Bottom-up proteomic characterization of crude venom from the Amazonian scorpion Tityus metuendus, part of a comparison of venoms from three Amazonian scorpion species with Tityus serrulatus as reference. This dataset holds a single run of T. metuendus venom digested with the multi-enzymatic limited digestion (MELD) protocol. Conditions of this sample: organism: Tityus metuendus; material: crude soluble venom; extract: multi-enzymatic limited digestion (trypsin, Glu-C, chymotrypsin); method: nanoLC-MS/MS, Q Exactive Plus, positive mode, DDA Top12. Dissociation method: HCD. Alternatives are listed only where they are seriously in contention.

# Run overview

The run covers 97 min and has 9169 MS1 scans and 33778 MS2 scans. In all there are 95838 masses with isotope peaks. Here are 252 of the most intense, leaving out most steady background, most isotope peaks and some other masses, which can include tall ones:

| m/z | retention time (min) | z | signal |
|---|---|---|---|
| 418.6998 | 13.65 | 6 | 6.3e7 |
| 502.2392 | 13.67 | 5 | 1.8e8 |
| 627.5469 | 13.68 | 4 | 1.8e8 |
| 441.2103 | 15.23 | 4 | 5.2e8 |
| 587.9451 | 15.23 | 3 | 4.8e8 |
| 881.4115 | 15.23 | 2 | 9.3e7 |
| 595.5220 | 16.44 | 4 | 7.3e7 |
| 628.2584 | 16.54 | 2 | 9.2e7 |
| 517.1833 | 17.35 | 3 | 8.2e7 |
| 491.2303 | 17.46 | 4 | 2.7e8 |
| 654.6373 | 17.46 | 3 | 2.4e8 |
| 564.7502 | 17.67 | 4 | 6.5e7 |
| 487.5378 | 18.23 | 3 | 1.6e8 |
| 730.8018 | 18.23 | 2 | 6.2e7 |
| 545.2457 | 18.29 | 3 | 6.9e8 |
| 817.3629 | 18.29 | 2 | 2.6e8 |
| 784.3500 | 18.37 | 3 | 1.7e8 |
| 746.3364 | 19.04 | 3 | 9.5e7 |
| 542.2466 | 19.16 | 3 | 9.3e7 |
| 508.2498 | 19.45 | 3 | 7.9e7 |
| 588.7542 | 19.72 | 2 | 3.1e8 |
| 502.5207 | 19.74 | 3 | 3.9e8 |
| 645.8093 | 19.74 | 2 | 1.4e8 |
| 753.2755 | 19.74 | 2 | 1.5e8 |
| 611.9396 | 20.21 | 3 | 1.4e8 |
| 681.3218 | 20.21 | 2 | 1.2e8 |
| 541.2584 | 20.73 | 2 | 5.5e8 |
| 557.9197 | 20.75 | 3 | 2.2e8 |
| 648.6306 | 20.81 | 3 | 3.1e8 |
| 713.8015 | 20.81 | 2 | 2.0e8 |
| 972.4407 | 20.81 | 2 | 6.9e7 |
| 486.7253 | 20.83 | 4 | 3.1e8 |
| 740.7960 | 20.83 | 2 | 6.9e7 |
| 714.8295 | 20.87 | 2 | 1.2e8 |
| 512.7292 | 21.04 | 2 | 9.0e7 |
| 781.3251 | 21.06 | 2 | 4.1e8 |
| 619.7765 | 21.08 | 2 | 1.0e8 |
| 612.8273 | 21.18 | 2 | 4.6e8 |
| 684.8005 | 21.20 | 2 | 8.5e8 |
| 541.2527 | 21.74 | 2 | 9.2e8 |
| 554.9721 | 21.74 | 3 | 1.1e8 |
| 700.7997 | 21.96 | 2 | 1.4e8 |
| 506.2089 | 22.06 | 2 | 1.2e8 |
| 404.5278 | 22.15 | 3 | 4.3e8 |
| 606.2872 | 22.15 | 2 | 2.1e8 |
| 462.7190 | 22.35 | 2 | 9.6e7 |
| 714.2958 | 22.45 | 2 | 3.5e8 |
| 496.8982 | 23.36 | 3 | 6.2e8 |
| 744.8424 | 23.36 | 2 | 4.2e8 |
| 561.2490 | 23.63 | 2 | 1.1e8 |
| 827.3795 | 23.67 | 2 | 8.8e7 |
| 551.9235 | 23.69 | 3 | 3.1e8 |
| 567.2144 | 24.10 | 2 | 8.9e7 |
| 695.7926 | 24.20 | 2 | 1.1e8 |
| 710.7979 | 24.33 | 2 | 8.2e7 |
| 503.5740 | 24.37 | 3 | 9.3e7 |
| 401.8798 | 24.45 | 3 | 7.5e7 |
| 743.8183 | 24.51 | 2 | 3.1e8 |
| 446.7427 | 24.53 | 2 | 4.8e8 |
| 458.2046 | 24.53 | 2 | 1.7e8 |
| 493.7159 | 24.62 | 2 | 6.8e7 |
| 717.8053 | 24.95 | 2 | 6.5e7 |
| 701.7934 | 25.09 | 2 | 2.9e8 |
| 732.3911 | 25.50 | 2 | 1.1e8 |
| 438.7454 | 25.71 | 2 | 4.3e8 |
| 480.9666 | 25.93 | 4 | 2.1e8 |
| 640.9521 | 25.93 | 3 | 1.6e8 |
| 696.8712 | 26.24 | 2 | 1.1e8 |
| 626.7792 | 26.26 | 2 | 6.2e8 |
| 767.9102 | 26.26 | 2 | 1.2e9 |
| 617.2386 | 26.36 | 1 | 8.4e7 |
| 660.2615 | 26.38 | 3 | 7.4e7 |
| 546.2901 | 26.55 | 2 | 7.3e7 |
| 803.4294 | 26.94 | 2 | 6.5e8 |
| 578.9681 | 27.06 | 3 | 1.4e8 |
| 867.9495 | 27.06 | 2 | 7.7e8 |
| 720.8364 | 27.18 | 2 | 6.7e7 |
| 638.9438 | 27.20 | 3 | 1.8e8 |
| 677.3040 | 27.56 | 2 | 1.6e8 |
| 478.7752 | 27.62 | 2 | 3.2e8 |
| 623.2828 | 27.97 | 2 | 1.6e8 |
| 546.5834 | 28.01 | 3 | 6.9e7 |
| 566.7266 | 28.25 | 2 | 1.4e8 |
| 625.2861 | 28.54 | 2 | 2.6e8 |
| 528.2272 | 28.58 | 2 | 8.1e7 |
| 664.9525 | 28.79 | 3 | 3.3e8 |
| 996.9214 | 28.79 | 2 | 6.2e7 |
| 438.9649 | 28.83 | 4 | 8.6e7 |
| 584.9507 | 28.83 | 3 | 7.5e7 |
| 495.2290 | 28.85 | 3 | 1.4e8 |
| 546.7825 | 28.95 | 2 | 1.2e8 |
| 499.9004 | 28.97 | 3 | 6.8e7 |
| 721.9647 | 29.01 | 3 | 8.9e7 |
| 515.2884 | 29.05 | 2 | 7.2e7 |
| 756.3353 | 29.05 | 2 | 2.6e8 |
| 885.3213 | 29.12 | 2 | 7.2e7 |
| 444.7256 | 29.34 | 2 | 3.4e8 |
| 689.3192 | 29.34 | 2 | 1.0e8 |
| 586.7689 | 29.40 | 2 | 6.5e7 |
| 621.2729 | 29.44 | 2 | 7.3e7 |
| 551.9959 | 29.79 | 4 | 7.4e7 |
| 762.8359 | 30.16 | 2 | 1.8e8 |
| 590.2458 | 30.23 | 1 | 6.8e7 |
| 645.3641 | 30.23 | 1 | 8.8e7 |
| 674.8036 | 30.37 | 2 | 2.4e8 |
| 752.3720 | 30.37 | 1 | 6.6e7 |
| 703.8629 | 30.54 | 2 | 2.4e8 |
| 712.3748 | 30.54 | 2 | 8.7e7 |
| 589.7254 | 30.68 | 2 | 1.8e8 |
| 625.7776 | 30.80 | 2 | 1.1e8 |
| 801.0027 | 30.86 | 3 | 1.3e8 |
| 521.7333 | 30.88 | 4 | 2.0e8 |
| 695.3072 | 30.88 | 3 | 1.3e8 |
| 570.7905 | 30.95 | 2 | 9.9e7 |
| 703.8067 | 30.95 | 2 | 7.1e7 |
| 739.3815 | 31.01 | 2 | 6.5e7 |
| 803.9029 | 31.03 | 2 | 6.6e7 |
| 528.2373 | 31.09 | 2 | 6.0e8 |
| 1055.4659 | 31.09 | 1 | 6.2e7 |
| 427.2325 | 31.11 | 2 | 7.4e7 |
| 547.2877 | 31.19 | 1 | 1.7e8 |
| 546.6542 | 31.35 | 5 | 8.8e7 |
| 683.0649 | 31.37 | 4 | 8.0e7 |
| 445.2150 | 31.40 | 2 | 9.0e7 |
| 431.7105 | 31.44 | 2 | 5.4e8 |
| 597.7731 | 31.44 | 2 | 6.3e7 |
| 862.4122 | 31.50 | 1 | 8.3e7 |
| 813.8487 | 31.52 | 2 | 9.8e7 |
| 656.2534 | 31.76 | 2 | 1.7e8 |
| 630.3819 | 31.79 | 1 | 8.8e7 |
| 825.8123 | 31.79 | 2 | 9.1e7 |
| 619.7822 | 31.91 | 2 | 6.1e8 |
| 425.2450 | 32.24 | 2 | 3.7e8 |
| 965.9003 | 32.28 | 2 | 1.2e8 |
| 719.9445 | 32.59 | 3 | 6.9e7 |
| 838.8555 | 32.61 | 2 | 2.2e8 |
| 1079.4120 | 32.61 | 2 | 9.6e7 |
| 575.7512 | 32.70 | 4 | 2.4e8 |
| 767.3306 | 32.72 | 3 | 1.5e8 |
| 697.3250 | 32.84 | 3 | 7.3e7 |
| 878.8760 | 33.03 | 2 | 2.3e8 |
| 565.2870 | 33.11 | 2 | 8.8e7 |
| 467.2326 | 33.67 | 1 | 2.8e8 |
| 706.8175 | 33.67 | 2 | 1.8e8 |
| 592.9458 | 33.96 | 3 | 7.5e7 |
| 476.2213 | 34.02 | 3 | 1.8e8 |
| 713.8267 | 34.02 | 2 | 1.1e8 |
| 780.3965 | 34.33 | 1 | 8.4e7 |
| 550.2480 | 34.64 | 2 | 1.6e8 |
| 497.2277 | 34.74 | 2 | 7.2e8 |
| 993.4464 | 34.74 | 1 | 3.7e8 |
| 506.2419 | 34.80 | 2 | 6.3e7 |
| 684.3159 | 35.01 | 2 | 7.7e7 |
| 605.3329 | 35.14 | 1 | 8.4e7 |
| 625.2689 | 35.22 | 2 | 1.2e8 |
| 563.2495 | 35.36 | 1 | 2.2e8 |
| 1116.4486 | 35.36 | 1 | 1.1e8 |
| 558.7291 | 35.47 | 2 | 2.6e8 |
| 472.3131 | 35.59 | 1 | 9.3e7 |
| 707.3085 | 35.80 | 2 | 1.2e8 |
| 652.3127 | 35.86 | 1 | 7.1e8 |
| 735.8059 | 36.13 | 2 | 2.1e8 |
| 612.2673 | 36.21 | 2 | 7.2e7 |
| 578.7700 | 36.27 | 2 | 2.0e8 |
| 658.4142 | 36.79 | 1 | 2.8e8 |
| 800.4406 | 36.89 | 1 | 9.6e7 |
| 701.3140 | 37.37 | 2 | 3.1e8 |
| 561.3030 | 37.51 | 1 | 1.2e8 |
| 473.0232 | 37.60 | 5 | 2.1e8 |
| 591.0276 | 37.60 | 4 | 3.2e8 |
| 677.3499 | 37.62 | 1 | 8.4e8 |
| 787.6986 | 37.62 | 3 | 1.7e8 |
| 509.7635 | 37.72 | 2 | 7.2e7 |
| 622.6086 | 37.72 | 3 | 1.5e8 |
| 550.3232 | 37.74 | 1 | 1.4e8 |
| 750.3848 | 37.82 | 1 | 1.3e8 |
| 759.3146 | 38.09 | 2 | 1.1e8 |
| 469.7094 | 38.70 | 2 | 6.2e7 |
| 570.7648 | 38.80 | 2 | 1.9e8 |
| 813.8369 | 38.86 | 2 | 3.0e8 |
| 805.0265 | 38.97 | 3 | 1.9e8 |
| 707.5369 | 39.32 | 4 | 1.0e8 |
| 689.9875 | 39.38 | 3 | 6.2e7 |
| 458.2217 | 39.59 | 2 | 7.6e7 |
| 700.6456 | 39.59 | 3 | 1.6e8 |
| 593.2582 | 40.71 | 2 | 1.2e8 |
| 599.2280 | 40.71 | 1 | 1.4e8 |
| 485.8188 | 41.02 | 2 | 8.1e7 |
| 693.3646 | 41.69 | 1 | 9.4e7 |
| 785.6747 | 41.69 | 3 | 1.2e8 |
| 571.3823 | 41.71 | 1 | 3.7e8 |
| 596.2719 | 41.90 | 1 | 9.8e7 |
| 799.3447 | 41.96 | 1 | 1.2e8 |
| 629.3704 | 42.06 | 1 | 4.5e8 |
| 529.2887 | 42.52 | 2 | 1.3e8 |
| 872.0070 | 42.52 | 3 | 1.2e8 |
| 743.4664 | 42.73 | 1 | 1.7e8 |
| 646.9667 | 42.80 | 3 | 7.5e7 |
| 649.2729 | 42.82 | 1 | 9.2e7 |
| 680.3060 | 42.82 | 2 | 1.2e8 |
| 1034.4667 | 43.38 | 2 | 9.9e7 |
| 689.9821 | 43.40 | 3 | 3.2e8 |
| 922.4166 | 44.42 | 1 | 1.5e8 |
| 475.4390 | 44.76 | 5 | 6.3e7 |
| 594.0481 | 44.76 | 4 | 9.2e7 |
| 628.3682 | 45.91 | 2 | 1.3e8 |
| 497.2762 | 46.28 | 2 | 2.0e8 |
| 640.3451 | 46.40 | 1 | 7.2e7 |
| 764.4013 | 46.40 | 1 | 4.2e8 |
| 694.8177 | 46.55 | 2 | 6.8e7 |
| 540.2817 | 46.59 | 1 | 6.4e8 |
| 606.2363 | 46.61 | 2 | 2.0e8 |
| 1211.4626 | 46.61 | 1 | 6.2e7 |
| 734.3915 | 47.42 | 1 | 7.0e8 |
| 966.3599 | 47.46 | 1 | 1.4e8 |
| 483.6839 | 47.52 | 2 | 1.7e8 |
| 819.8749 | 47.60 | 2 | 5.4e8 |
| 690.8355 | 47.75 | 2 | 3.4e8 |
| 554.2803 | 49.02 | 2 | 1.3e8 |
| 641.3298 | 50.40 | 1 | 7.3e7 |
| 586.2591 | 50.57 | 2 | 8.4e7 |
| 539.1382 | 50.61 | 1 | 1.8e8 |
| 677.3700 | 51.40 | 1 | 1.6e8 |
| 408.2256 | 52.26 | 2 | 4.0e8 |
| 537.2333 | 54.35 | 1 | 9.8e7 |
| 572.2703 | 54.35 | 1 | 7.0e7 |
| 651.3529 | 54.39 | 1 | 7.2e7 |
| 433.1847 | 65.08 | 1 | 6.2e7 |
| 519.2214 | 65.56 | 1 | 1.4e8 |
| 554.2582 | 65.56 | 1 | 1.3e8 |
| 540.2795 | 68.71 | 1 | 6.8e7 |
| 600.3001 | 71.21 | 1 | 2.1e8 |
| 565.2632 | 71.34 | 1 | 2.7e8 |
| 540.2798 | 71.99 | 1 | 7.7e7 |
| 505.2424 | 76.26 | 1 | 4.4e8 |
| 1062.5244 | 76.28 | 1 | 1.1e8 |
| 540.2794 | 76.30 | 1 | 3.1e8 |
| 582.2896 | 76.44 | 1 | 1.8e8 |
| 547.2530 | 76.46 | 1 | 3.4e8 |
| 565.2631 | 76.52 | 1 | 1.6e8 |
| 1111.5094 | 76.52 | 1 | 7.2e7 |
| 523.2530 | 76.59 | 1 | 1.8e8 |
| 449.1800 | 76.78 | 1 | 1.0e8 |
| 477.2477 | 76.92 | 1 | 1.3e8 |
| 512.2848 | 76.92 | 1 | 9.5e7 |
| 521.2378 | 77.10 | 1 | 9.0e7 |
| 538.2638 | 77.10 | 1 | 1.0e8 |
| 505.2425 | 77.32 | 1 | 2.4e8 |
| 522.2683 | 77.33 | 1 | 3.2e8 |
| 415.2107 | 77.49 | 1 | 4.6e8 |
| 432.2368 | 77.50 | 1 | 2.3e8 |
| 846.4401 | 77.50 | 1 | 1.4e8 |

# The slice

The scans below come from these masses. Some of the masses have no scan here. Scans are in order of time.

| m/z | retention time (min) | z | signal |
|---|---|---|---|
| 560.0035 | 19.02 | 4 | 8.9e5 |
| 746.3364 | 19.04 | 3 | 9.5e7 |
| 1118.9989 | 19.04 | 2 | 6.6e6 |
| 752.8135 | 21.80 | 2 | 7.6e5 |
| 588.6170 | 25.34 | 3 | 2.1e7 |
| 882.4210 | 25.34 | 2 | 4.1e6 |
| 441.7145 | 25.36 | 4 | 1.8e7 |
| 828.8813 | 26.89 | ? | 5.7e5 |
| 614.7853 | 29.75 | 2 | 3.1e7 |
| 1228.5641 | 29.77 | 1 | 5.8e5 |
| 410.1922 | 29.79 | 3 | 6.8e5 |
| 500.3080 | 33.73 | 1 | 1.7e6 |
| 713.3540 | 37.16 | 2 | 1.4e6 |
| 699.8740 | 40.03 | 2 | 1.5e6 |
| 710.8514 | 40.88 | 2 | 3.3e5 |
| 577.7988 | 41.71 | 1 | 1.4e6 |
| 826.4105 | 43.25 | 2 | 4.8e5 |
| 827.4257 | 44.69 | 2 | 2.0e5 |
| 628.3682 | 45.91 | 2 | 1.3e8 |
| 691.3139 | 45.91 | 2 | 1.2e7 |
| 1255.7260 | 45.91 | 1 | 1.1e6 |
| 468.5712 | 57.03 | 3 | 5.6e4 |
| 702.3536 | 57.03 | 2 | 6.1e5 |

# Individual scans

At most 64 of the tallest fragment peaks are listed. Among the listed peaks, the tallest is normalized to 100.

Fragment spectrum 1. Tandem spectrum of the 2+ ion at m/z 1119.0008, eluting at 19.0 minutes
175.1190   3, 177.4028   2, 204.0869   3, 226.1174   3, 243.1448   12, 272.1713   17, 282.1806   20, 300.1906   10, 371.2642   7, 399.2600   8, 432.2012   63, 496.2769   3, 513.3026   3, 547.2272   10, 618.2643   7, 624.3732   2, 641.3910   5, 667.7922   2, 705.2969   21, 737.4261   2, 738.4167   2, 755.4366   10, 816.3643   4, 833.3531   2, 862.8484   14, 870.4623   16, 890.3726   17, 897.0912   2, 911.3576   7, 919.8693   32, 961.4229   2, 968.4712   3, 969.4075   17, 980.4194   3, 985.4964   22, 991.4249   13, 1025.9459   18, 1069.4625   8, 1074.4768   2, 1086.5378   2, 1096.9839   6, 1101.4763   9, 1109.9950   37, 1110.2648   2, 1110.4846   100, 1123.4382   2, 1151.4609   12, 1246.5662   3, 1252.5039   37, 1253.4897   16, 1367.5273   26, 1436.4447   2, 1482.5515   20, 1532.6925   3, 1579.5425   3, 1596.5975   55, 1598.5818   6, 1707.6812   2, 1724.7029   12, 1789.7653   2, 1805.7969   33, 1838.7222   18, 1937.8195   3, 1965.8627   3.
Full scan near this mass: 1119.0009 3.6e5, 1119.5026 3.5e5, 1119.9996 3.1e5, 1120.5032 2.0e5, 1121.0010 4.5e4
Candidate sequences:
1. VSLVNKNDDTCTGQSADCPRN (strong)
2. VSLVNKNDDTCGTQSADCPRN (very weak)
The order of two neighbouring residues is in doubt.
Marked peaks under the best match: int NK (243.1448), b3-H2O (282.1806), b3 (300.1906), a4 (371.2642), b4 (399.2600), b5-NH3 (496.2769), b5 (513.3026), b6-NH3 (624.3732), b6 (641.3910), b7-H2O (737.4261), b7-NH3 (738.4167), b7 (755.4366), y16^2 (862.8484), b8 (870.4623), y8 (890.3726), y17-NH3^2 (911.3576), y17^2 (919.8693), b9-NH3 (968.4712), y18^2 (969.4075), b9 (985.4964), y19^2 (1025.9459), y20^2 (1069.4625), b10 (1086.5378), precursor-H2O^2 (1109.9950), precursor-NH3^2 (1110.4846), y11 (1151.4609), y12 (1252.5039), y13 (1367.5273), y14 (1482.5515), y15 (1596.5975), y16-NH3 (1707.6812), y16 (1724.7029), y17 (1838.7222), y18 (1937.8195)

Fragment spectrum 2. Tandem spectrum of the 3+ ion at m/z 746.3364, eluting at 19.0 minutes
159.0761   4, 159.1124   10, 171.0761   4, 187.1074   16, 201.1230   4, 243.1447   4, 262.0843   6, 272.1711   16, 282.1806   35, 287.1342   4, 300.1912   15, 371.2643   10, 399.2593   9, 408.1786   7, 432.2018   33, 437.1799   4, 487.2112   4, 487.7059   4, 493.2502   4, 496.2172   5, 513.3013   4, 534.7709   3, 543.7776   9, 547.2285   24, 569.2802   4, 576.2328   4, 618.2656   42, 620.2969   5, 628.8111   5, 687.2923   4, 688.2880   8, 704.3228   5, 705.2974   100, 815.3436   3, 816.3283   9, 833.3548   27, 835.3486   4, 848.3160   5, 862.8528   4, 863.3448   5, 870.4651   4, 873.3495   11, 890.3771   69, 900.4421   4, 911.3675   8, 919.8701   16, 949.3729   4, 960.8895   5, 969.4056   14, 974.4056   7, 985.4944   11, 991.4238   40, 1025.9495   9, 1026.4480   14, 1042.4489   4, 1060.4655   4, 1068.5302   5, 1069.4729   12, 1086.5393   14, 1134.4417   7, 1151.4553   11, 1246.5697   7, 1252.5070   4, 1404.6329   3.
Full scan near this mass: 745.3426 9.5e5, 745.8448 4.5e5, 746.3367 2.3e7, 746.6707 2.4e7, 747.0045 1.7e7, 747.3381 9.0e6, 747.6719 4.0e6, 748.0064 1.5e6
The same neutral mass as scan 1, in a different charge state and at about the same time. The peaks in common include scan 1's y8, y11, y12, y16^2, y17^2, y18^2, y19^2 and y20^2.
Candidate sequences:
1. VSLVNKNDDTCTGQSADCPRN (moderate)
2. VSLVNKNDDTCGTQSADCPRN (very weak)
The order of two neighbouring residues is in doubt.
Marked peaks under the best match: int TG (159.0761), a2 (159.1124), b2 (187.1074), int SL (201.1230), int NK (243.1447), int CTG (262.0843), b3-H2O (282.1806), int TGQ (287.1342), b3 (300.1912), a4 (371.2643), b4 (399.2593), y8-NH3^2 (437.1799), b9^2 (493.2502), b5 (513.3013), b10-H2O^2 (534.7709), b10^2 (543.7776), y11^2 (576.2328), y16^2 (862.8528), b8 (870.4651), y8-NH3 (873.3495), y8 (890.3771), y17-NH3^2 (911.3675), y17^2 (919.8701), y18-NH3^2 (960.8895), y18^2 (969.4056), b9 (985.4944), y19^2 (1025.9495), y19^2 isotope (1026.4480), y20-H2O^2 (1060.4655), b10-H2O (1068.5302), y20^2 (1069.4729), b10 (1086.5393), y11 (1151.4553), y12 (1252.5070)

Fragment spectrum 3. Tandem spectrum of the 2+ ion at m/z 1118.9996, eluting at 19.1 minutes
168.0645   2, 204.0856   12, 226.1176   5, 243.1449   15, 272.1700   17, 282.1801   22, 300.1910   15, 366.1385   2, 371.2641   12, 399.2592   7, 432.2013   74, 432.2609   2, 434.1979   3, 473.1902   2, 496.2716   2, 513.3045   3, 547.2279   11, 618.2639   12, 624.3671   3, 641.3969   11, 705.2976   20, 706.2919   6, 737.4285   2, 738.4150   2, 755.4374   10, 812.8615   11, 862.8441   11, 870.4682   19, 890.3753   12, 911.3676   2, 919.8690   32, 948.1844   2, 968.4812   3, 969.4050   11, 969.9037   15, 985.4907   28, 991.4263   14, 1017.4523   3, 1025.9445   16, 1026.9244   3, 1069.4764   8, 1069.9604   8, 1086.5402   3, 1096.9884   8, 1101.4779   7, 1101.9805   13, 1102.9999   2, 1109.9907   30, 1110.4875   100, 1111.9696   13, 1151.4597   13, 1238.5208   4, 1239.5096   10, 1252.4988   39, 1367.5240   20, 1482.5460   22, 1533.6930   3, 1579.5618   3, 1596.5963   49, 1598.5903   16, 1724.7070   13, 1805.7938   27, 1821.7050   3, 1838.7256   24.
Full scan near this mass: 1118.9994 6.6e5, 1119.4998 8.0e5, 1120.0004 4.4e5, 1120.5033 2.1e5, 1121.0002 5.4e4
Same precursor as scan 1 and at about the same time. Shared peaks include scan 1's y14, y15, y16, y16^2, y17, y17^2, y18^2 and y19^2.
Candidate sequences:
1. VSLVNKNDDTCTGQSADCPRN (very strong)
Marked peaks: int NK (243.1449), b3-H2O (282.1801), b3 (300.1910), a4 (371.2641), b4 (399.2592), b5-NH3 (496.2716), b5 (513.3045), b6-NH3 (624.3671), b6 (641.3969), b7-H2O (737.4285), b7-NH3 (738.4150), b7 (755.4374), y16^2 (862.8441), b8 (870.4682), y8 (890.3753), y17-NH3^2 (911.3676), y17^2 (919.8690), y18^2 (969.4050), y18^2 isotope (969.9037), b9 (985.4907), y19^2 (1025.9445), b10 (1086.5402), precursor-H2O^2 (1109.9907), precursor-NH3^2 (1110.4875), y11 (1151.4597), y12 (1252.4988), y13 (1367.5240), y14 (1482.5460), y15-NH3 (1579.5618), y15 (1596.5963), y16 (1724.7070), y17-NH3 (1821.7050), y17 (1838.7256)

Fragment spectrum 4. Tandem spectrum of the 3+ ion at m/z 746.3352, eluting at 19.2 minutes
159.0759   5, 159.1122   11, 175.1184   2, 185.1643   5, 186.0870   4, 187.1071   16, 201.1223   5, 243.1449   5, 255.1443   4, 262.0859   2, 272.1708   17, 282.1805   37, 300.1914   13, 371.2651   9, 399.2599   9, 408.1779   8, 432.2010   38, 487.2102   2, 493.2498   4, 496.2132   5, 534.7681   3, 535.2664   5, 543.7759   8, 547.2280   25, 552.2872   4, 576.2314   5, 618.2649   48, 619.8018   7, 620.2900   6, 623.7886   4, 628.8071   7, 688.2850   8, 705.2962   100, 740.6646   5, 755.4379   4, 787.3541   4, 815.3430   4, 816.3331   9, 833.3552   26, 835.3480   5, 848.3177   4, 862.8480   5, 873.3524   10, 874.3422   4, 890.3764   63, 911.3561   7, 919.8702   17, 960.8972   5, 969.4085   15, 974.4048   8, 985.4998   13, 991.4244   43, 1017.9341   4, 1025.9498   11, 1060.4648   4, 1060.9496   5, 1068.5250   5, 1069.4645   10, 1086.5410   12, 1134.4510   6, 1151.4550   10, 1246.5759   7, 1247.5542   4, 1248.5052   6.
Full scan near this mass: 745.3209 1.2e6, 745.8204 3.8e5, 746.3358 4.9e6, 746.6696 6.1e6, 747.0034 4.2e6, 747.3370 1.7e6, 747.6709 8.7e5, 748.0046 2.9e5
Candidate sequences:
1. VSLVNKNDDTCGTQSADCPRN (weak)
2. VSLVNKNDDTCTGQSADCPRN (very weak)
The order of two neighbouring residues is in doubt.
Marked peaks under the best match: int GT (159.0759), a2 (159.1122), b2 (187.1071), int SL (201.1223), int NK (243.1449), int TCG (262.0859), b3-H2O (282.1805), b3 (300.1914), a4 (371.2651), b4 (399.2599), y9-H2O^2 (487.2102), b9^2 (493.2498), y9^2 (496.2132), b10-H2O^2 (534.7681), b10-NH3^2 (535.2664), b10^2 (543.7759), y11^2 (576.2314), b12^2 (623.7886), precursor-NH3^3 (740.6646), b7 (755.4379), y16^2 (862.8480), y8-NH3 (873.3524), y8 (890.3764), y17-NH3^2 (911.3561), y17^2 (919.8702), y18-NH3^2 (960.8972), y18^2 (969.4085), y9-NH3 (974.4048), b9 (985.4998), y9 (991.4244), y19^2 (1025.9498), y20-H2O^2 (1060.4648), y20-NH3^2 (1060.9496), b10-H2O (1068.5250), y20^2 (1069.4645), b10 (1086.5410), y11 (1151.4550), b12 (1246.5759)

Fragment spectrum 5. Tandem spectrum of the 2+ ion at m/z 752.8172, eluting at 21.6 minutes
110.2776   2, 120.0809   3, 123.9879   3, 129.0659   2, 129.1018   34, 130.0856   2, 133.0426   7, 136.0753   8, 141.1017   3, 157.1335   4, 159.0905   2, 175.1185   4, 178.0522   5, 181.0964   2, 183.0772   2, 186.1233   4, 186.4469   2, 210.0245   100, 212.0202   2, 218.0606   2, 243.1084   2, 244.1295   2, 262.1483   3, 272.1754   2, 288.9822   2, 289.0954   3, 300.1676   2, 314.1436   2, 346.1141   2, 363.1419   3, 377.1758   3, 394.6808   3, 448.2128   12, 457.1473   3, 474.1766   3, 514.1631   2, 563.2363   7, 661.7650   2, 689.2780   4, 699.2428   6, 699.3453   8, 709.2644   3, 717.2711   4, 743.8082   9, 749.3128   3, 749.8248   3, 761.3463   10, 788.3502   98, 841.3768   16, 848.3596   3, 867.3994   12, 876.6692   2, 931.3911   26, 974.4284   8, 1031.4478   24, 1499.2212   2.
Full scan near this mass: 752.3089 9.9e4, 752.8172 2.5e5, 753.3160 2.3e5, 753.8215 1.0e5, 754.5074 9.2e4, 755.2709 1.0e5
Candidate sequences:
1. CGAGGQGWPQDASDR (very strong)
Marked peaks: a2 (133.0426), imm. W (159.0905), y1 (175.1185), int GGQ (243.1084), b4 (289.0954), int AGGQ (314.1436), b5 (346.1141), y3 (377.1758), y7^2 (394.6808), y4 (448.2128), b6-NH3 (457.1473), b6 (474.1766), b7-NH3 (514.1631), y5 (563.2363), a8 (689.2780), b8 (717.2711), precursor-H2O^2 (743.8082), y7 (788.3502), y8 (974.4284), y9 (1031.4478)

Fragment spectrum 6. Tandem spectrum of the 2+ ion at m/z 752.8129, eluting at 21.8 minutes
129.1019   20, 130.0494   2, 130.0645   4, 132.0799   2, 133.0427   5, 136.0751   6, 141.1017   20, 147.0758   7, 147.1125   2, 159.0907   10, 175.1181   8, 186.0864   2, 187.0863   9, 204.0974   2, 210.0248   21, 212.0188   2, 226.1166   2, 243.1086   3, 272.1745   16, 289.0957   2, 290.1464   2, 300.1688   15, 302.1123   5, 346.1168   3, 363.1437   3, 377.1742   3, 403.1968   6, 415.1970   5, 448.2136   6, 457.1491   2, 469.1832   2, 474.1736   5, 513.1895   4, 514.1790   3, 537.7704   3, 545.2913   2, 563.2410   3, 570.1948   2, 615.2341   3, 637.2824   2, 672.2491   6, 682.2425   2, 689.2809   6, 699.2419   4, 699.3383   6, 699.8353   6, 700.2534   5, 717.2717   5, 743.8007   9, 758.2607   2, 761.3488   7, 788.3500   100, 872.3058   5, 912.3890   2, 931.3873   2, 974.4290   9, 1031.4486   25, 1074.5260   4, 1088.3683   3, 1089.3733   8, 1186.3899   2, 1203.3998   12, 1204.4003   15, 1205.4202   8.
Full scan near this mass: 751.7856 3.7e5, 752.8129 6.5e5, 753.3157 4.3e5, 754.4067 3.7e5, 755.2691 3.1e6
The same precursor as scan 5 and at about the same time. The peaks in common include scan 5's b8, y1, y3, y4, y5, y7, y8 and y9.
Candidate sequences:
1. CGAGGQGWPQDASDR (very strong)
Marked peaks: a2 (133.0427), imm. W (159.0907), y1 (175.1181), int GQ (186.0864), int PQ (226.1166), int GGQ (243.1086), b4 (289.0957), y2 (290.1464), b5 (346.1168), y3 (377.1742), y4 (448.2136), b6-NH3 (457.1491), b6 (474.1736), b7-H2O (513.1895), y5 (563.2410), y12^2 (637.2824), a8 (689.2809), b8-NH3 (700.2534), b8 (717.2717), precursor-H2O^2 (743.8007), y7 (788.3500), y8 (974.4290), y9 (1031.4486)

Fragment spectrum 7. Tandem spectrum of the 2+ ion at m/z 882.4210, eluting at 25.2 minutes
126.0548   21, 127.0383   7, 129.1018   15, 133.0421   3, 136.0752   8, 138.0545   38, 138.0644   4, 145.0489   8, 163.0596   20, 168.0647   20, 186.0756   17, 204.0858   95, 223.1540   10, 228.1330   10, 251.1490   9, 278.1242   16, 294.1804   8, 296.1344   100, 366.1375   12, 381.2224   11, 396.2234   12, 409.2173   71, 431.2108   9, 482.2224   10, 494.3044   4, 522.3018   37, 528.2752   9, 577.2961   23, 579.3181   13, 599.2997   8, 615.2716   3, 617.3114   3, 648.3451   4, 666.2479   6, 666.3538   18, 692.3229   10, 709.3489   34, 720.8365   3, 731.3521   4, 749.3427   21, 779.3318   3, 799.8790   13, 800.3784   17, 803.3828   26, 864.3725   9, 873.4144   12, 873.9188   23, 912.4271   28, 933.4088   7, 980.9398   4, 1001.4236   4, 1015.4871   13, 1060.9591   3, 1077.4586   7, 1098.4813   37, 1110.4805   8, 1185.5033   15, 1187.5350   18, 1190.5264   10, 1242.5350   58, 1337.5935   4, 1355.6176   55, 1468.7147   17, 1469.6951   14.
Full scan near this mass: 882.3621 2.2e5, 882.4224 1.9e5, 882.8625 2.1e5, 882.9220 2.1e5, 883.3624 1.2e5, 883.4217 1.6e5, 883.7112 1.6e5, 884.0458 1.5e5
Candidate sequences:
1. SAHILGSPHDGDGPEKF (very strong)
Marked peaks: int HI-CO (223.1540), int HI (251.1490), b3-H2O (278.1242), y2 (294.1804), b3 (296.1344), a4 (381.2224), b4 (409.2173), a5 (494.3044), b5 (522.3018), y5 (577.2961), b6 (579.3181), b7-H2O (648.3451), b7 (666.3538), y6 (692.3229), y7 (749.3427), b16^2 (799.8790), b16^2 isotope (800.3784), y15^2 (803.3828), y8 (864.3725), precursor-H2O^2 (873.4144), precursor-H2O^2 isotope (873.9188), y9 (1001.4236), b10 (1015.4871), y10 (1098.4813), y11 (1185.5033), b12 (1187.5350), y12 (1242.5350), y13 (1355.6176)

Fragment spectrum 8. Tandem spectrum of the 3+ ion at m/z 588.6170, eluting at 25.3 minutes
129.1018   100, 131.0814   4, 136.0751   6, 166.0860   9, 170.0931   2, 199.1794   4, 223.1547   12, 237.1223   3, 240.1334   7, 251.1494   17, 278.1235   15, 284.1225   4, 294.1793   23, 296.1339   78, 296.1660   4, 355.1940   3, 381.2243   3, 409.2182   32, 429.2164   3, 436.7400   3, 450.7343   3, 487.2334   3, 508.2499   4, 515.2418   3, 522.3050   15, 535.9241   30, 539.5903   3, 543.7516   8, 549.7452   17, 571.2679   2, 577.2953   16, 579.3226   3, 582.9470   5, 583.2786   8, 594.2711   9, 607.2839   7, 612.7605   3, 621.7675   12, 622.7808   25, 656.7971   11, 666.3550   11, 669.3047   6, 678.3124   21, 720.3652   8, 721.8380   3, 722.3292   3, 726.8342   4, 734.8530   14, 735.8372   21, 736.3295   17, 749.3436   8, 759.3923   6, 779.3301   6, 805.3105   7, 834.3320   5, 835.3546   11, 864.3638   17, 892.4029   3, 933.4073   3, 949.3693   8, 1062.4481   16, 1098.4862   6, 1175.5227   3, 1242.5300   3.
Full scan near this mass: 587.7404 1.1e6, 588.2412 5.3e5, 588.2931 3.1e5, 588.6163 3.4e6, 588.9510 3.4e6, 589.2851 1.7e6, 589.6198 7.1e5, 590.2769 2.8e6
The same neutral mass as scan 7, in a different charge state and at about the same time. Recurring here: scan 7's b6, b7, y2, y5, y7, y8, y10 and y12.
Candidate sequences:
1. SAHILGSPHDGDGPEKF (very strong)
Marked peaks: a2 (131.0814), y1 (166.0860), int HI-CO (223.1547), int HI (251.1494), b3-H2O (278.1235), int GPE (284.1225), y2 (294.1793), b3 (296.1339), int PEK (355.1940), a4 (381.2243), b4 (409.2182), b9^2 (450.7343), b10^2 (508.2499), b5 (522.3050), y15^3 (535.9241), y10^2 (549.7452), y5 (577.2953), b6 (579.3226), precursor-NH3^3 (582.9470), precursor-NH3^3 isotope (583.2786), b12^2 (594.2711), y12-H2O^2 (612.7605), y12^2 (621.7675), b13^2 (622.7808), b7 (666.3550), y13-H2O^2 (669.3047), y13^2 (678.3124), b15-H2O^2 (726.8342), y14^2 (734.8530), b15^2 (735.8372), y7 (749.3436), y8 (864.3638), y10 (1098.4862), y12 (1242.5300)

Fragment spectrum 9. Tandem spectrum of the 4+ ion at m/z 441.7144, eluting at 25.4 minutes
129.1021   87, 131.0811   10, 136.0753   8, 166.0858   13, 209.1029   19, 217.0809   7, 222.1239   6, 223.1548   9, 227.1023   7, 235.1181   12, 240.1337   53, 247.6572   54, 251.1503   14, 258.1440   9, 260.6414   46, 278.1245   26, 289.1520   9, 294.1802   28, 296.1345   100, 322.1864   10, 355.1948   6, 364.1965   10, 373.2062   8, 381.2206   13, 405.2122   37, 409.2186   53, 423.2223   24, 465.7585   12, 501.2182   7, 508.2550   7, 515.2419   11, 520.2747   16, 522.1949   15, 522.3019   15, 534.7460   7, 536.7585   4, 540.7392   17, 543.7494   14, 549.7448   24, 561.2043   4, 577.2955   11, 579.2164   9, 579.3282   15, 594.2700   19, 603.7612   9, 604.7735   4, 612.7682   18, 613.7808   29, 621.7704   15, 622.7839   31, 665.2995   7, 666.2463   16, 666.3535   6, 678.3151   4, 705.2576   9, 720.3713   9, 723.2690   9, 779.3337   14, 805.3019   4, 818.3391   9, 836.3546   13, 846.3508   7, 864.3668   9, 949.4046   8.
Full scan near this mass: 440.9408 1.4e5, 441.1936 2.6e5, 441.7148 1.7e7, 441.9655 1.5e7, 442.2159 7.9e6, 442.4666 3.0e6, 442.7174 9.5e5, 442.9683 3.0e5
Same neutral mass as scan 8, in a different charge state and at about the same time. Recurring here: scan 8's b13^2, y1, y2, y5, y8, y10^2, y12^2 and y13^2.
Candidate sequences:
1. SAHILGSPHDGDGPEKF (very strong)
Marked peaks: a2 (131.0811), y1 (166.0858), int AH (209.1029), int HI-CO (223.1548), int PE (227.1023), int PH (235.1181), int EK-H2O (240.1337), int HI (251.1503), int EK (258.1440), y4^2 (260.6414), b3-H2O (278.1245), y5^2 (289.1520), y2 (294.1802), b3 (296.1345), int AHI (322.1864), int PEK (355.1948), b8-H2O^2 (373.2062), a4 (381.2206), y3-H2O (405.2122), b4 (409.2186), y3 (423.2223), y9^2 (501.2182), b10^2 (508.2550), y4 (520.2747), int PHDGD (522.1949), b5 (522.3019), b11^2 (536.7585), y10-H2O^2 (540.7392), y10^2 (549.7448), y5 (577.2955), int PHDGDG (579.2164), b6 (579.3282), b12^2 (594.2700), y12-H2O^2 (612.7682), b13-H2O^2 (613.7808), y12^2 (621.7704), b13^2 (622.7839), b7 (666.3535), y13^2 (678.3151), y8 (864.3668)

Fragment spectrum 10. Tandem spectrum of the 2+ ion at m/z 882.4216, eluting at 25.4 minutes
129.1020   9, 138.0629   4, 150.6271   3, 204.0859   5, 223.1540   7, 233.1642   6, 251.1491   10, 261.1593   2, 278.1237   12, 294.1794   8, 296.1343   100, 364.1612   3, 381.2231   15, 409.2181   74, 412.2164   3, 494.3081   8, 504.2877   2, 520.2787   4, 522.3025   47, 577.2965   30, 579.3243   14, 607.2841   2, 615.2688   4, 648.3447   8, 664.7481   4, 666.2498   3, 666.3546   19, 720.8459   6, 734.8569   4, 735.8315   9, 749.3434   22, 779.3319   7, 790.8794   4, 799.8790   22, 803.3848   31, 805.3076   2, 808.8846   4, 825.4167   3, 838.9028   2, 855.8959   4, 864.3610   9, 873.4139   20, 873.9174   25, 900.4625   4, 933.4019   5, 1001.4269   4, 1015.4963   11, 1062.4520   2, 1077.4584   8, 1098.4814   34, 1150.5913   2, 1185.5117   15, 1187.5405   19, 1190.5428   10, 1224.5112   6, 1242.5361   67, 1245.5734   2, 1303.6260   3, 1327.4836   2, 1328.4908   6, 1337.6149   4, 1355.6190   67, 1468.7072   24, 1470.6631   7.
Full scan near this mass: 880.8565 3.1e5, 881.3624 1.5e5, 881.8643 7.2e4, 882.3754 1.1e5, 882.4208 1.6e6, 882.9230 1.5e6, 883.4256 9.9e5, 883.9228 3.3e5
The same neutral mass as scan 9, at another charge and at about the same time. Recurring here: that scan's b3, b4, b5, b6, b7, y2, y4 and y5.
Candidate sequences:
1. SAHILGSPHDGDGPEKF (very strong)
Marked peaks: int HI-CO (223.1540), int HI (251.1491), b3-H2O (278.1237), y2 (294.1794), b3 (296.1343), a4 (381.2231), b4 (409.2181), int GPEK (412.2164), a5 (494.3081), b5-H2O (504.2877), y4 (520.2787), b5 (522.3025), y5 (577.2965), b6 (579.3243), b7-H2O (648.3447), b7 (666.3546), y14^2 (734.8569), b15^2 (735.8315), y7 (749.3434), b16-H2O^2 (790.8794), b16^2 (799.8790), y15^2 (803.3848), y16^2 (838.9028), precursor-H2O^2 (873.4139), precursor-H2O^2 isotope (873.9174), b9 (900.4625), y9 (1001.4269), b10 (1015.4963), y10 (1098.4814), y11 (1185.5117), b12 (1187.5405), y12 (1242.5361), y13-H2O (1337.6149), y13 (1355.6190), y14 (1468.7072), b15 (1470.6631)

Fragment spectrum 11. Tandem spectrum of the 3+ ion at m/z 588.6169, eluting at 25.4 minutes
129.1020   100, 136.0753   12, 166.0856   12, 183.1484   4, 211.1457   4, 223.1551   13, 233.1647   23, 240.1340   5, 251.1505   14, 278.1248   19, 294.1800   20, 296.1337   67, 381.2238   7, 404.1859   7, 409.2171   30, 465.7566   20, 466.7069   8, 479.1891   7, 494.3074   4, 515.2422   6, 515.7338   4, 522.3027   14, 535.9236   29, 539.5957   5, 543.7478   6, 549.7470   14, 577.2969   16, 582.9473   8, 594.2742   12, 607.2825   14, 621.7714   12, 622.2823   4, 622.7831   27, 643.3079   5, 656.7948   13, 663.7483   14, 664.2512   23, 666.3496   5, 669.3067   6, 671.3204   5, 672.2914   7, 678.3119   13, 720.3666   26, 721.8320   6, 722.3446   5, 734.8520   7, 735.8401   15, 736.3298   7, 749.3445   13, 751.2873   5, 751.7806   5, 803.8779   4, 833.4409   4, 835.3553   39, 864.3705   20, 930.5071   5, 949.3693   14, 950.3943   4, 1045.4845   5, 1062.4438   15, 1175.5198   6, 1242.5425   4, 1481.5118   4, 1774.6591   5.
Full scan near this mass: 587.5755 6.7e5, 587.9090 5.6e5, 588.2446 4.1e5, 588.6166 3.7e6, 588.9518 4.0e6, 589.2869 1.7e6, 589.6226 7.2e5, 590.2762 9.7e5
The same neutral mass as scan 10, in a different charge state and at about the same time. Shared peaks include that scan's b5, b7, b15^2, y2, y5, y7, y12 and y14^2.
Candidate sequences:
1. SAHILGSPHDGDGPEKF (very strong)
Marked peaks: y1 (166.0856), b3-H2O (278.1248), y2 (294.1800), b3 (296.1337), a4 (381.2238), b4 (409.2171), a5 (494.3074), b5 (522.3027), y15^3 (535.9236), y10^2 (549.7470), y5 (577.2969), b12^2 (594.2742), y12^2 (621.7714), b13^2 (622.7831), b7 (666.3496), y13-H2O^2 (669.3067), y13^2 (678.3119), y14^2 (734.8520), b15^2 (735.8401), y7 (749.3445), y8 (864.3705), y12 (1242.5425)

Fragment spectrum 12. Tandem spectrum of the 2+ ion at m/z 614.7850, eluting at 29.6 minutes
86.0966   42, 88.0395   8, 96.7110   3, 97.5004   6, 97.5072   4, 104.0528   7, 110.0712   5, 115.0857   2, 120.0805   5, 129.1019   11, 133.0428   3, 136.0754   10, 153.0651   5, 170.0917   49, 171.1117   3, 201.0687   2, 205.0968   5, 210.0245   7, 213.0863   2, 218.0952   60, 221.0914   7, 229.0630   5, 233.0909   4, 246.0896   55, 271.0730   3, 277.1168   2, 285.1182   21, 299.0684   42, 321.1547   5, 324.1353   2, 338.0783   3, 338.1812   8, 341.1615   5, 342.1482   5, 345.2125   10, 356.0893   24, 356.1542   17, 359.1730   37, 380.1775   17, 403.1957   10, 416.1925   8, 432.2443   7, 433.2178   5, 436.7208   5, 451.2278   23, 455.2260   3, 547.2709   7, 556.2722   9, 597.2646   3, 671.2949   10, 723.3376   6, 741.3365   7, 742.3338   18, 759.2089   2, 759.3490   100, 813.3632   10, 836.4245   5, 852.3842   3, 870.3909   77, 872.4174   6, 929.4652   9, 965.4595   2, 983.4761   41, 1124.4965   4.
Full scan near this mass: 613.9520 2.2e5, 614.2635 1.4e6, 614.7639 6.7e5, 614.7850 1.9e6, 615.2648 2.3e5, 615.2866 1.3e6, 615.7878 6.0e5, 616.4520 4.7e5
Candidate sequences:
1. NMLGAADTVAHE (very strong)
Marked peaks: imm. L/I (86.0966), imm. D (88.0395), imm. M (104.0528), imm. H (110.0712), int LG (171.1117), a2 (218.0952), b2-NH3 (229.0630), b2 (246.0896), y2 (285.1182), b3-H2O (341.1615), b3-NH3 (342.1482), y3 (356.1542), b3 (359.1730), b4 (416.1925), y4 (455.2260), y5 (556.2722), y6 (671.2949), y7 (742.3338), y8 (813.3632), y9-H2O (852.3842), y9 (870.3909), y10-H2O (965.4595), y10 (983.4761)

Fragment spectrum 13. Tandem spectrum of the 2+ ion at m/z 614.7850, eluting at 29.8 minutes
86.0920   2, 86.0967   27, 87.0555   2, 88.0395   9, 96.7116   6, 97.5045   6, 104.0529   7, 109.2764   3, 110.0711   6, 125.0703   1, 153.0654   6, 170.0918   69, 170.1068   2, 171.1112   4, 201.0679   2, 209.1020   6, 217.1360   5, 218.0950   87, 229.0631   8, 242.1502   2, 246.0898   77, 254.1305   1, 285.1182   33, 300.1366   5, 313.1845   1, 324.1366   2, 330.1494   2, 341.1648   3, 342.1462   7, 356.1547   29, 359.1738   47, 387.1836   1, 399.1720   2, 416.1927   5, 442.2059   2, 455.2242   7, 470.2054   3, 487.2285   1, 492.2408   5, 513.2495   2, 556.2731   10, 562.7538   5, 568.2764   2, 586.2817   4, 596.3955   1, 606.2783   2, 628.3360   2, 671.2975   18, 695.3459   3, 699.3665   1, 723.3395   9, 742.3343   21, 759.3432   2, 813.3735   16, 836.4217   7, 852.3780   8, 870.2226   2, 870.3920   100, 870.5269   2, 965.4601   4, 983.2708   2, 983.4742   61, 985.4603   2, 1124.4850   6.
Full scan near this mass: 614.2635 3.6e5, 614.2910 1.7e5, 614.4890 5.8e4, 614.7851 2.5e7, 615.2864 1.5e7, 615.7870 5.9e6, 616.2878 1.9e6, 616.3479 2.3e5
The same precursor as scan 12 and at about the same time. Shared peaks include scan 12's y3, y4, y5, y6, y7, y8, y9 and y10.
Candidate sequences:
1. NMLGAADTVAHE (very strong)
Marked peaks: imm. L/I (86.0967), a1 (87.0555), imm. D (88.0395), imm. M (104.0529), imm. H (110.0711), int LG (171.1112), int AH (209.1020), a2 (218.0950), b2-NH3 (229.0631), int LGA (242.1502), b2 (246.0898), y2 (285.1182), int LGAA (313.1845), b3-H2O (341.1648), b3-NH3 (342.1462), y3 (356.1547), b3 (359.1738), int ADTV (387.1836), b4-NH3 (399.1720), b4 (416.1927), y4 (455.2242), b5-NH3 (470.2054), b5 (487.2285), y10^2 (492.2408), y5 (556.2731), y6 (671.2975), y7 (742.3343), y8 (813.3735), y9-H2O (852.3780), y9 (870.3920), y10-H2O (965.4601), y10 (983.4742)

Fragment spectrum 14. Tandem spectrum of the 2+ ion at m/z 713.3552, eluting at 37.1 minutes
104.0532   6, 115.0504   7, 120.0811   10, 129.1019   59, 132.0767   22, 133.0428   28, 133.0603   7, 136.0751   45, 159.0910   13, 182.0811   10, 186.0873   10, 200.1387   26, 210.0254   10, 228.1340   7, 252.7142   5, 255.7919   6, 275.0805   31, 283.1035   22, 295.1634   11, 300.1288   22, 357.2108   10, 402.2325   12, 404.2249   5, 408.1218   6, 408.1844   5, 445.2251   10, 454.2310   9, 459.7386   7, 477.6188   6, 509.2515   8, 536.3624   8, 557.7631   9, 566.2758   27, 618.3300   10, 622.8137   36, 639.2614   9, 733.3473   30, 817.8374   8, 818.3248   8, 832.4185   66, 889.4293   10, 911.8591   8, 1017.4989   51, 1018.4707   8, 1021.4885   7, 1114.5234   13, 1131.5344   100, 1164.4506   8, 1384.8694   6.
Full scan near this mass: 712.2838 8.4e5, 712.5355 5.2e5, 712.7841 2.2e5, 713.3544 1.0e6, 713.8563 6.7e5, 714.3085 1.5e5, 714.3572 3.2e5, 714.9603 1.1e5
Candidate sequences:
1. KVENFDVGQNIY (very strong)
Marked peaks: imm. F (120.0811), imm. Y (136.0751), y1 (182.0811), int GQ (186.0873), int NI-CO (200.1387), int NI (228.1340), y2 (295.1634), int GQN (300.1288), b3 (357.2108), b8^2 (445.2251), b4-NH3 (454.2310), b9^2 (509.2515), b10-NH3^2 (557.7631), b10^2 (566.2758), b5 (618.3300), b11^2 (622.8137), b6 (733.3473), b7 (832.4185), b8 (889.4293), b9 (1017.4989), b10-NH3 (1114.5234), b10 (1131.5344)

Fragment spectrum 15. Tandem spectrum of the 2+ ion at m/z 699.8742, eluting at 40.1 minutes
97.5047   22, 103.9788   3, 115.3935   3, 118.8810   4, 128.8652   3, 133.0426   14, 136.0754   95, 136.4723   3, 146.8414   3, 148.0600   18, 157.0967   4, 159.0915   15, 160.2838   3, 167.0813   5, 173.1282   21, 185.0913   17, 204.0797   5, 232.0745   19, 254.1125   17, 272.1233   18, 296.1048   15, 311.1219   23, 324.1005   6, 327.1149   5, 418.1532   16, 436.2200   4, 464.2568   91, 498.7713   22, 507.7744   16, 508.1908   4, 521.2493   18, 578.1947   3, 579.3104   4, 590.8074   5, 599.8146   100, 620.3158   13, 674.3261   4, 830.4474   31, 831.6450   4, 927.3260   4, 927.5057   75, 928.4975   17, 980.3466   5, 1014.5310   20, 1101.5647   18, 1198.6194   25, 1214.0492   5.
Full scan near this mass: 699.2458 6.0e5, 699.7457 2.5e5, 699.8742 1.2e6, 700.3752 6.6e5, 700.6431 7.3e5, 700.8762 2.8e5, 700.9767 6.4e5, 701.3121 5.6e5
Candidate sequences:
1. SLPSSPPIVGSVCR (very strong)
Marked peaks: int VG (157.0967), int PS-H2O (167.0813), a2 (173.1282), int PS (185.0913), int PSS-H2O (254.1125), int PSS (272.1233), y9^2 (464.2568), y10-H2O^2 (498.7713), y10^2 (507.7744), y5 (521.2493), int PSSPPI (579.3104), y12-H2O^2 (590.8074), y12^2 (599.8146), y6 (620.3158), y8 (830.4474), y9 (927.5057), y10 (1014.5310), y11 (1101.5647), y12 (1198.6194)

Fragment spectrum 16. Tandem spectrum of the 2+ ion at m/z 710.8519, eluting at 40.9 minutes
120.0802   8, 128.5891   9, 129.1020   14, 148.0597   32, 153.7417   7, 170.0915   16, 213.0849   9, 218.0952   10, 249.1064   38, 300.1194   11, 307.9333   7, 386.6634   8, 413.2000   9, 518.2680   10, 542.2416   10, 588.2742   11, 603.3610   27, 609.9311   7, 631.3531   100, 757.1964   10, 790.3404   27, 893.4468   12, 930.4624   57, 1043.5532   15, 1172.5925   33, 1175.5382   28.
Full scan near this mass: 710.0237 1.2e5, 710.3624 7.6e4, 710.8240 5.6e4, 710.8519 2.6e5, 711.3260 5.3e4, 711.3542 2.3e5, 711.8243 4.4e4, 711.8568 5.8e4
Candidate sequences:
1. RDFVIPSDIETE (very strong)
Marked peaks: imm. F (120.0802), y1 (148.0597), y2 (249.1064), int PSD (300.1194), int IPSD (413.2000), b4 (518.2680), int PSDIE (542.2416), a5 (603.3610), b5 (631.3531), y7 (790.3404), b8 (930.4624), b9 (1043.5532), b10 (1172.5925)

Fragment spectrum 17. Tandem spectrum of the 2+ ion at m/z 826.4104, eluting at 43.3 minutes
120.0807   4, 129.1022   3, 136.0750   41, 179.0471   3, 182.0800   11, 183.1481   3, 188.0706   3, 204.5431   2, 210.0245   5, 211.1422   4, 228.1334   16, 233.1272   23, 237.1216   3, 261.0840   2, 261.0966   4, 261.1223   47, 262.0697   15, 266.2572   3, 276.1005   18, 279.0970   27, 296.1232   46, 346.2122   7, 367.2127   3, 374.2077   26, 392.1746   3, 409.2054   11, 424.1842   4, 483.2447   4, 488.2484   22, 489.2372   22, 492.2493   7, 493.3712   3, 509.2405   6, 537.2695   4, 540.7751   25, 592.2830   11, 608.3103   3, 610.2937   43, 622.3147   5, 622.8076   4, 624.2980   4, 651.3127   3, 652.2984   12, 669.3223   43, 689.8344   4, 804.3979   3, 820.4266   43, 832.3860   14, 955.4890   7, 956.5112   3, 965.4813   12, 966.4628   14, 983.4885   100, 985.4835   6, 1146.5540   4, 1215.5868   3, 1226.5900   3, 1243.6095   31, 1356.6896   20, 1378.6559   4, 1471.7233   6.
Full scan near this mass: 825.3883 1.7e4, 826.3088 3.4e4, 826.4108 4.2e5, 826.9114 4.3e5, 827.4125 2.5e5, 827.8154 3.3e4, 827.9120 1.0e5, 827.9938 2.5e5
Candidate sequences:
1. VAHSNTPIYPYINY (very strong)
Marked peaks: imm. Y (136.0750), y1 (182.0800), int PI-CO (183.1481), int PI (211.1422), int IN (228.1334), int YP-CO (233.1272), int YP (261.1223), y2-NH3 (279.0970), y2 (296.1232), int PIY (374.2077), y3-NH3 (392.1746), y3 (409.2054), int YPY (424.1842), b9-H2O^2 (483.2447), int PYIN (488.2484), b9^2 (492.2493), b5 (509.2405), int IYPY (537.2695), b10^2 (540.7751), b6-H2O (592.2830), b6 (610.2937), b11^2 (622.3147), y5-NH3 (652.2984), y5 (669.3223), b8 (820.4266), y6 (832.3860), b9-H2O (965.4813), b9-NH3 (966.4628), b9 (983.4885), b11-NH3 (1226.5900), b11 (1243.6095), b12 (1356.6896)

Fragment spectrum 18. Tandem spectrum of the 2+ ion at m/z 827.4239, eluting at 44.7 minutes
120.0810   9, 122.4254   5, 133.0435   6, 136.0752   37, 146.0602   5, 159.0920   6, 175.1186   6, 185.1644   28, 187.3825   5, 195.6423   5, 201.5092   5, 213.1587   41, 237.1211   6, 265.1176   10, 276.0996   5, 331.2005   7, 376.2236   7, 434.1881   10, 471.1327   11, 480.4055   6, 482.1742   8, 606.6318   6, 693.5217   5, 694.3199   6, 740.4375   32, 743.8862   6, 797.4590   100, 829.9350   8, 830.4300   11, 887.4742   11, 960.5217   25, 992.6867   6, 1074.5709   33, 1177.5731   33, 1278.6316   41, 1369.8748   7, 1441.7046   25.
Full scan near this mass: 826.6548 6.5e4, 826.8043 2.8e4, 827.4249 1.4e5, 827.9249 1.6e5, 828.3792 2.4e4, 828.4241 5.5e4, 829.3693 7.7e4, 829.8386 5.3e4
Candidate sequences:
1. VLYTCNYGPAGNLIR (very strong)
Marked peaks: imm. Y (136.0752), y1 (175.1186), a2 (185.1644), b2 (213.1587), int YT-CO (237.1211), int YT (265.1176), b3 (376.2236), b6 (694.3199), y7 (740.4375), y8 (797.4590), y9 (960.5217), y10 (1074.5709), y11 (1177.5731), y12 (1278.6316)

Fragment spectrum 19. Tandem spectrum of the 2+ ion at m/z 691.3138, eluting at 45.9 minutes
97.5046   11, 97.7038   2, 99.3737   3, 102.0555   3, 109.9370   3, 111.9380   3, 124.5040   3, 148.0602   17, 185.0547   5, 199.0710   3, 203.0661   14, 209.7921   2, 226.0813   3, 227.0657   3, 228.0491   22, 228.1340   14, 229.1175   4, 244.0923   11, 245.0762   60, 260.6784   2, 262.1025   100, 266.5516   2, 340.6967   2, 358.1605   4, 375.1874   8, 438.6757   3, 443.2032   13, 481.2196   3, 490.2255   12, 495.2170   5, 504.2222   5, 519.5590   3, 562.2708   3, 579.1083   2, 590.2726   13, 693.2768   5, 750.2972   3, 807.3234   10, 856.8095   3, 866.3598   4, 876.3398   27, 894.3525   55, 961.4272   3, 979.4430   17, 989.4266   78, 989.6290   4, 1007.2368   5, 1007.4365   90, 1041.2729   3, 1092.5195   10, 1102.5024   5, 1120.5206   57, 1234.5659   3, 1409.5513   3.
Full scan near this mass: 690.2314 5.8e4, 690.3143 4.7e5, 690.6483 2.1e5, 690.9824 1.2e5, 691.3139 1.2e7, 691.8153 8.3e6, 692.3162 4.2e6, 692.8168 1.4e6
Candidate sequences:
1. TGFHFCGGSLINE (very strong)
Marked peaks: imm. E (102.0555), y1 (148.0602), int IN (228.1340), y2-H2O (244.0923), y2-NH3 (245.0762), y2 (262.1025), y3-NH3 (358.1605), y3 (375.1874), b9-H2O^2 (438.6757), b4 (443.2032), b10-H2O^2 (495.2170), b10^2 (504.2222), b5 (590.2726), b6 (693.2768), b7 (750.2972), b8 (807.3234), a9 (866.3598), b9-H2O (876.3398), b9 (894.3525), a10 (979.4430), b10-H2O (989.4266), b10 (1007.4365), a11 (1092.5195), b11-H2O (1102.5024), b11 (1120.5206), b12 (1234.5659)

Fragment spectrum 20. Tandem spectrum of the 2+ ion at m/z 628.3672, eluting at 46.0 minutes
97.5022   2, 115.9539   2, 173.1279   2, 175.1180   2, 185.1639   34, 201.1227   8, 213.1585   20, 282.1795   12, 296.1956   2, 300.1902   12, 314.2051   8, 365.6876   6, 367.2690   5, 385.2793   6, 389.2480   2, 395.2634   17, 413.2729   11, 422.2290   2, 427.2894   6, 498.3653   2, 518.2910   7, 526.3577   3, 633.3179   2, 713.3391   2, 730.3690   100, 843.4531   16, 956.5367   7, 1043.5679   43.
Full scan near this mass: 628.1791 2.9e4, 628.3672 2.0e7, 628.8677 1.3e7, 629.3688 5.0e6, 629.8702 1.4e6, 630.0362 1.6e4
Candidate sequences:
1. LVSLIPDETLR (very strong)
Marked peaks: int SL-CO (173.1279), y1 (175.1180), a2 (185.1639), int SL (201.1227), b2 (213.1585), b3-H2O (282.1795), int SLI-H2O (296.1956), b3 (300.1902), int SLI (314.2051), y6^2 (365.6876), a4 (385.2793), y3 (389.2480), b4-H2O (395.2634), b4 (413.2729), y7^2 (422.2290), a5 (498.3653), y4 (518.2910), b5 (526.3577), y5 (633.3179), y6-NH3 (713.3391), y6 (730.3690), y7 (843.4531), y8 (956.5367), y9 (1043.5679)

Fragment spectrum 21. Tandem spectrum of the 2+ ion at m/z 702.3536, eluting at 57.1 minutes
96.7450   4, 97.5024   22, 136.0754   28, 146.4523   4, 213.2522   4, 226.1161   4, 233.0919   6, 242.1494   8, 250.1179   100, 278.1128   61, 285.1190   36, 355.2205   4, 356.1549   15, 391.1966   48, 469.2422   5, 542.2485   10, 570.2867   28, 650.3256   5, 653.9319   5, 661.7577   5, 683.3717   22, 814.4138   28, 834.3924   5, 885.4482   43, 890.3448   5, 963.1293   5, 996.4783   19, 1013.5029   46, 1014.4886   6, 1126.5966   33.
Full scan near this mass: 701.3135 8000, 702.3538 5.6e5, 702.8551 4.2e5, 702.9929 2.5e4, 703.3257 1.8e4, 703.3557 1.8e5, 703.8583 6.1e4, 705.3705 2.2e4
Candidate sequences:
1. NYLQAMITLAHE (very strong)
Marked peaks: imm. Y (136.0754), int LQ (242.1494), a2 (250.1179), b2 (278.1128), y2 (285.1190), y3 (356.1549), b3 (391.1966), y4 (469.2422), y5 (570.2867), y6 (683.3717), y7 (814.4138), y8 (885.4482), y9-NH3 (996.4783), y9 (1013.5029), y10 (1126.5966)

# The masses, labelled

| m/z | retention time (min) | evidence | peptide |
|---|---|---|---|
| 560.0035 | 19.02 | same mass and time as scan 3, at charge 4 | VSLVNKNDDTCTGQSADCPRN |
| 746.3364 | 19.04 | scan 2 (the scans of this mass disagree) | VSLVNKNDDTCTGQSADCPRN (uncertain) |
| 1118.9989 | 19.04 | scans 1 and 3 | VSLVNKNDDTCTGQSADCPRN |
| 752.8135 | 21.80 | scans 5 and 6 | CGAGGQGWPQDASDR |
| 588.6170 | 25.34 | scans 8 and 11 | SAHILGSPHDGDGPEKF |
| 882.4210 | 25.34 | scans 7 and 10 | SAHILGSPHDGDGPEKF |
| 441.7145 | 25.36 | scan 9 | SAHILGSPHDGDGPEKF |
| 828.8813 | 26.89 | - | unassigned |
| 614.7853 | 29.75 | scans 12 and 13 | NMLGAADTVAHE |
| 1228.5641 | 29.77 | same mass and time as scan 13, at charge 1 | NMLGAADTVAHE |
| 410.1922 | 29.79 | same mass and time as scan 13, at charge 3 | NMLGAADTVAHE |
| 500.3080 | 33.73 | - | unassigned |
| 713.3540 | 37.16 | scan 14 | KVENFDVGQNIY |
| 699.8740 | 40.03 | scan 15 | SLPSSPPIVGSVCR |
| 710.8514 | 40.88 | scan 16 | RDFVIPSDIETE |
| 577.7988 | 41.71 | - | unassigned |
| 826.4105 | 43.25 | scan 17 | VAHSNTPIYPYINY |
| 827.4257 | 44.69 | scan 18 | VLYTCNYGPAGNLIR |
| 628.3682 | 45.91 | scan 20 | LVSLIPDETLR |
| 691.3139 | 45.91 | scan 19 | TGFHFCGGSLINE |
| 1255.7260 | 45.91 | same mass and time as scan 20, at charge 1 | LVSLIPDETLR |
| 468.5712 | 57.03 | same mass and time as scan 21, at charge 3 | NYLQAMITLAHE |
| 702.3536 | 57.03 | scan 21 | NYLQAMITLAHE |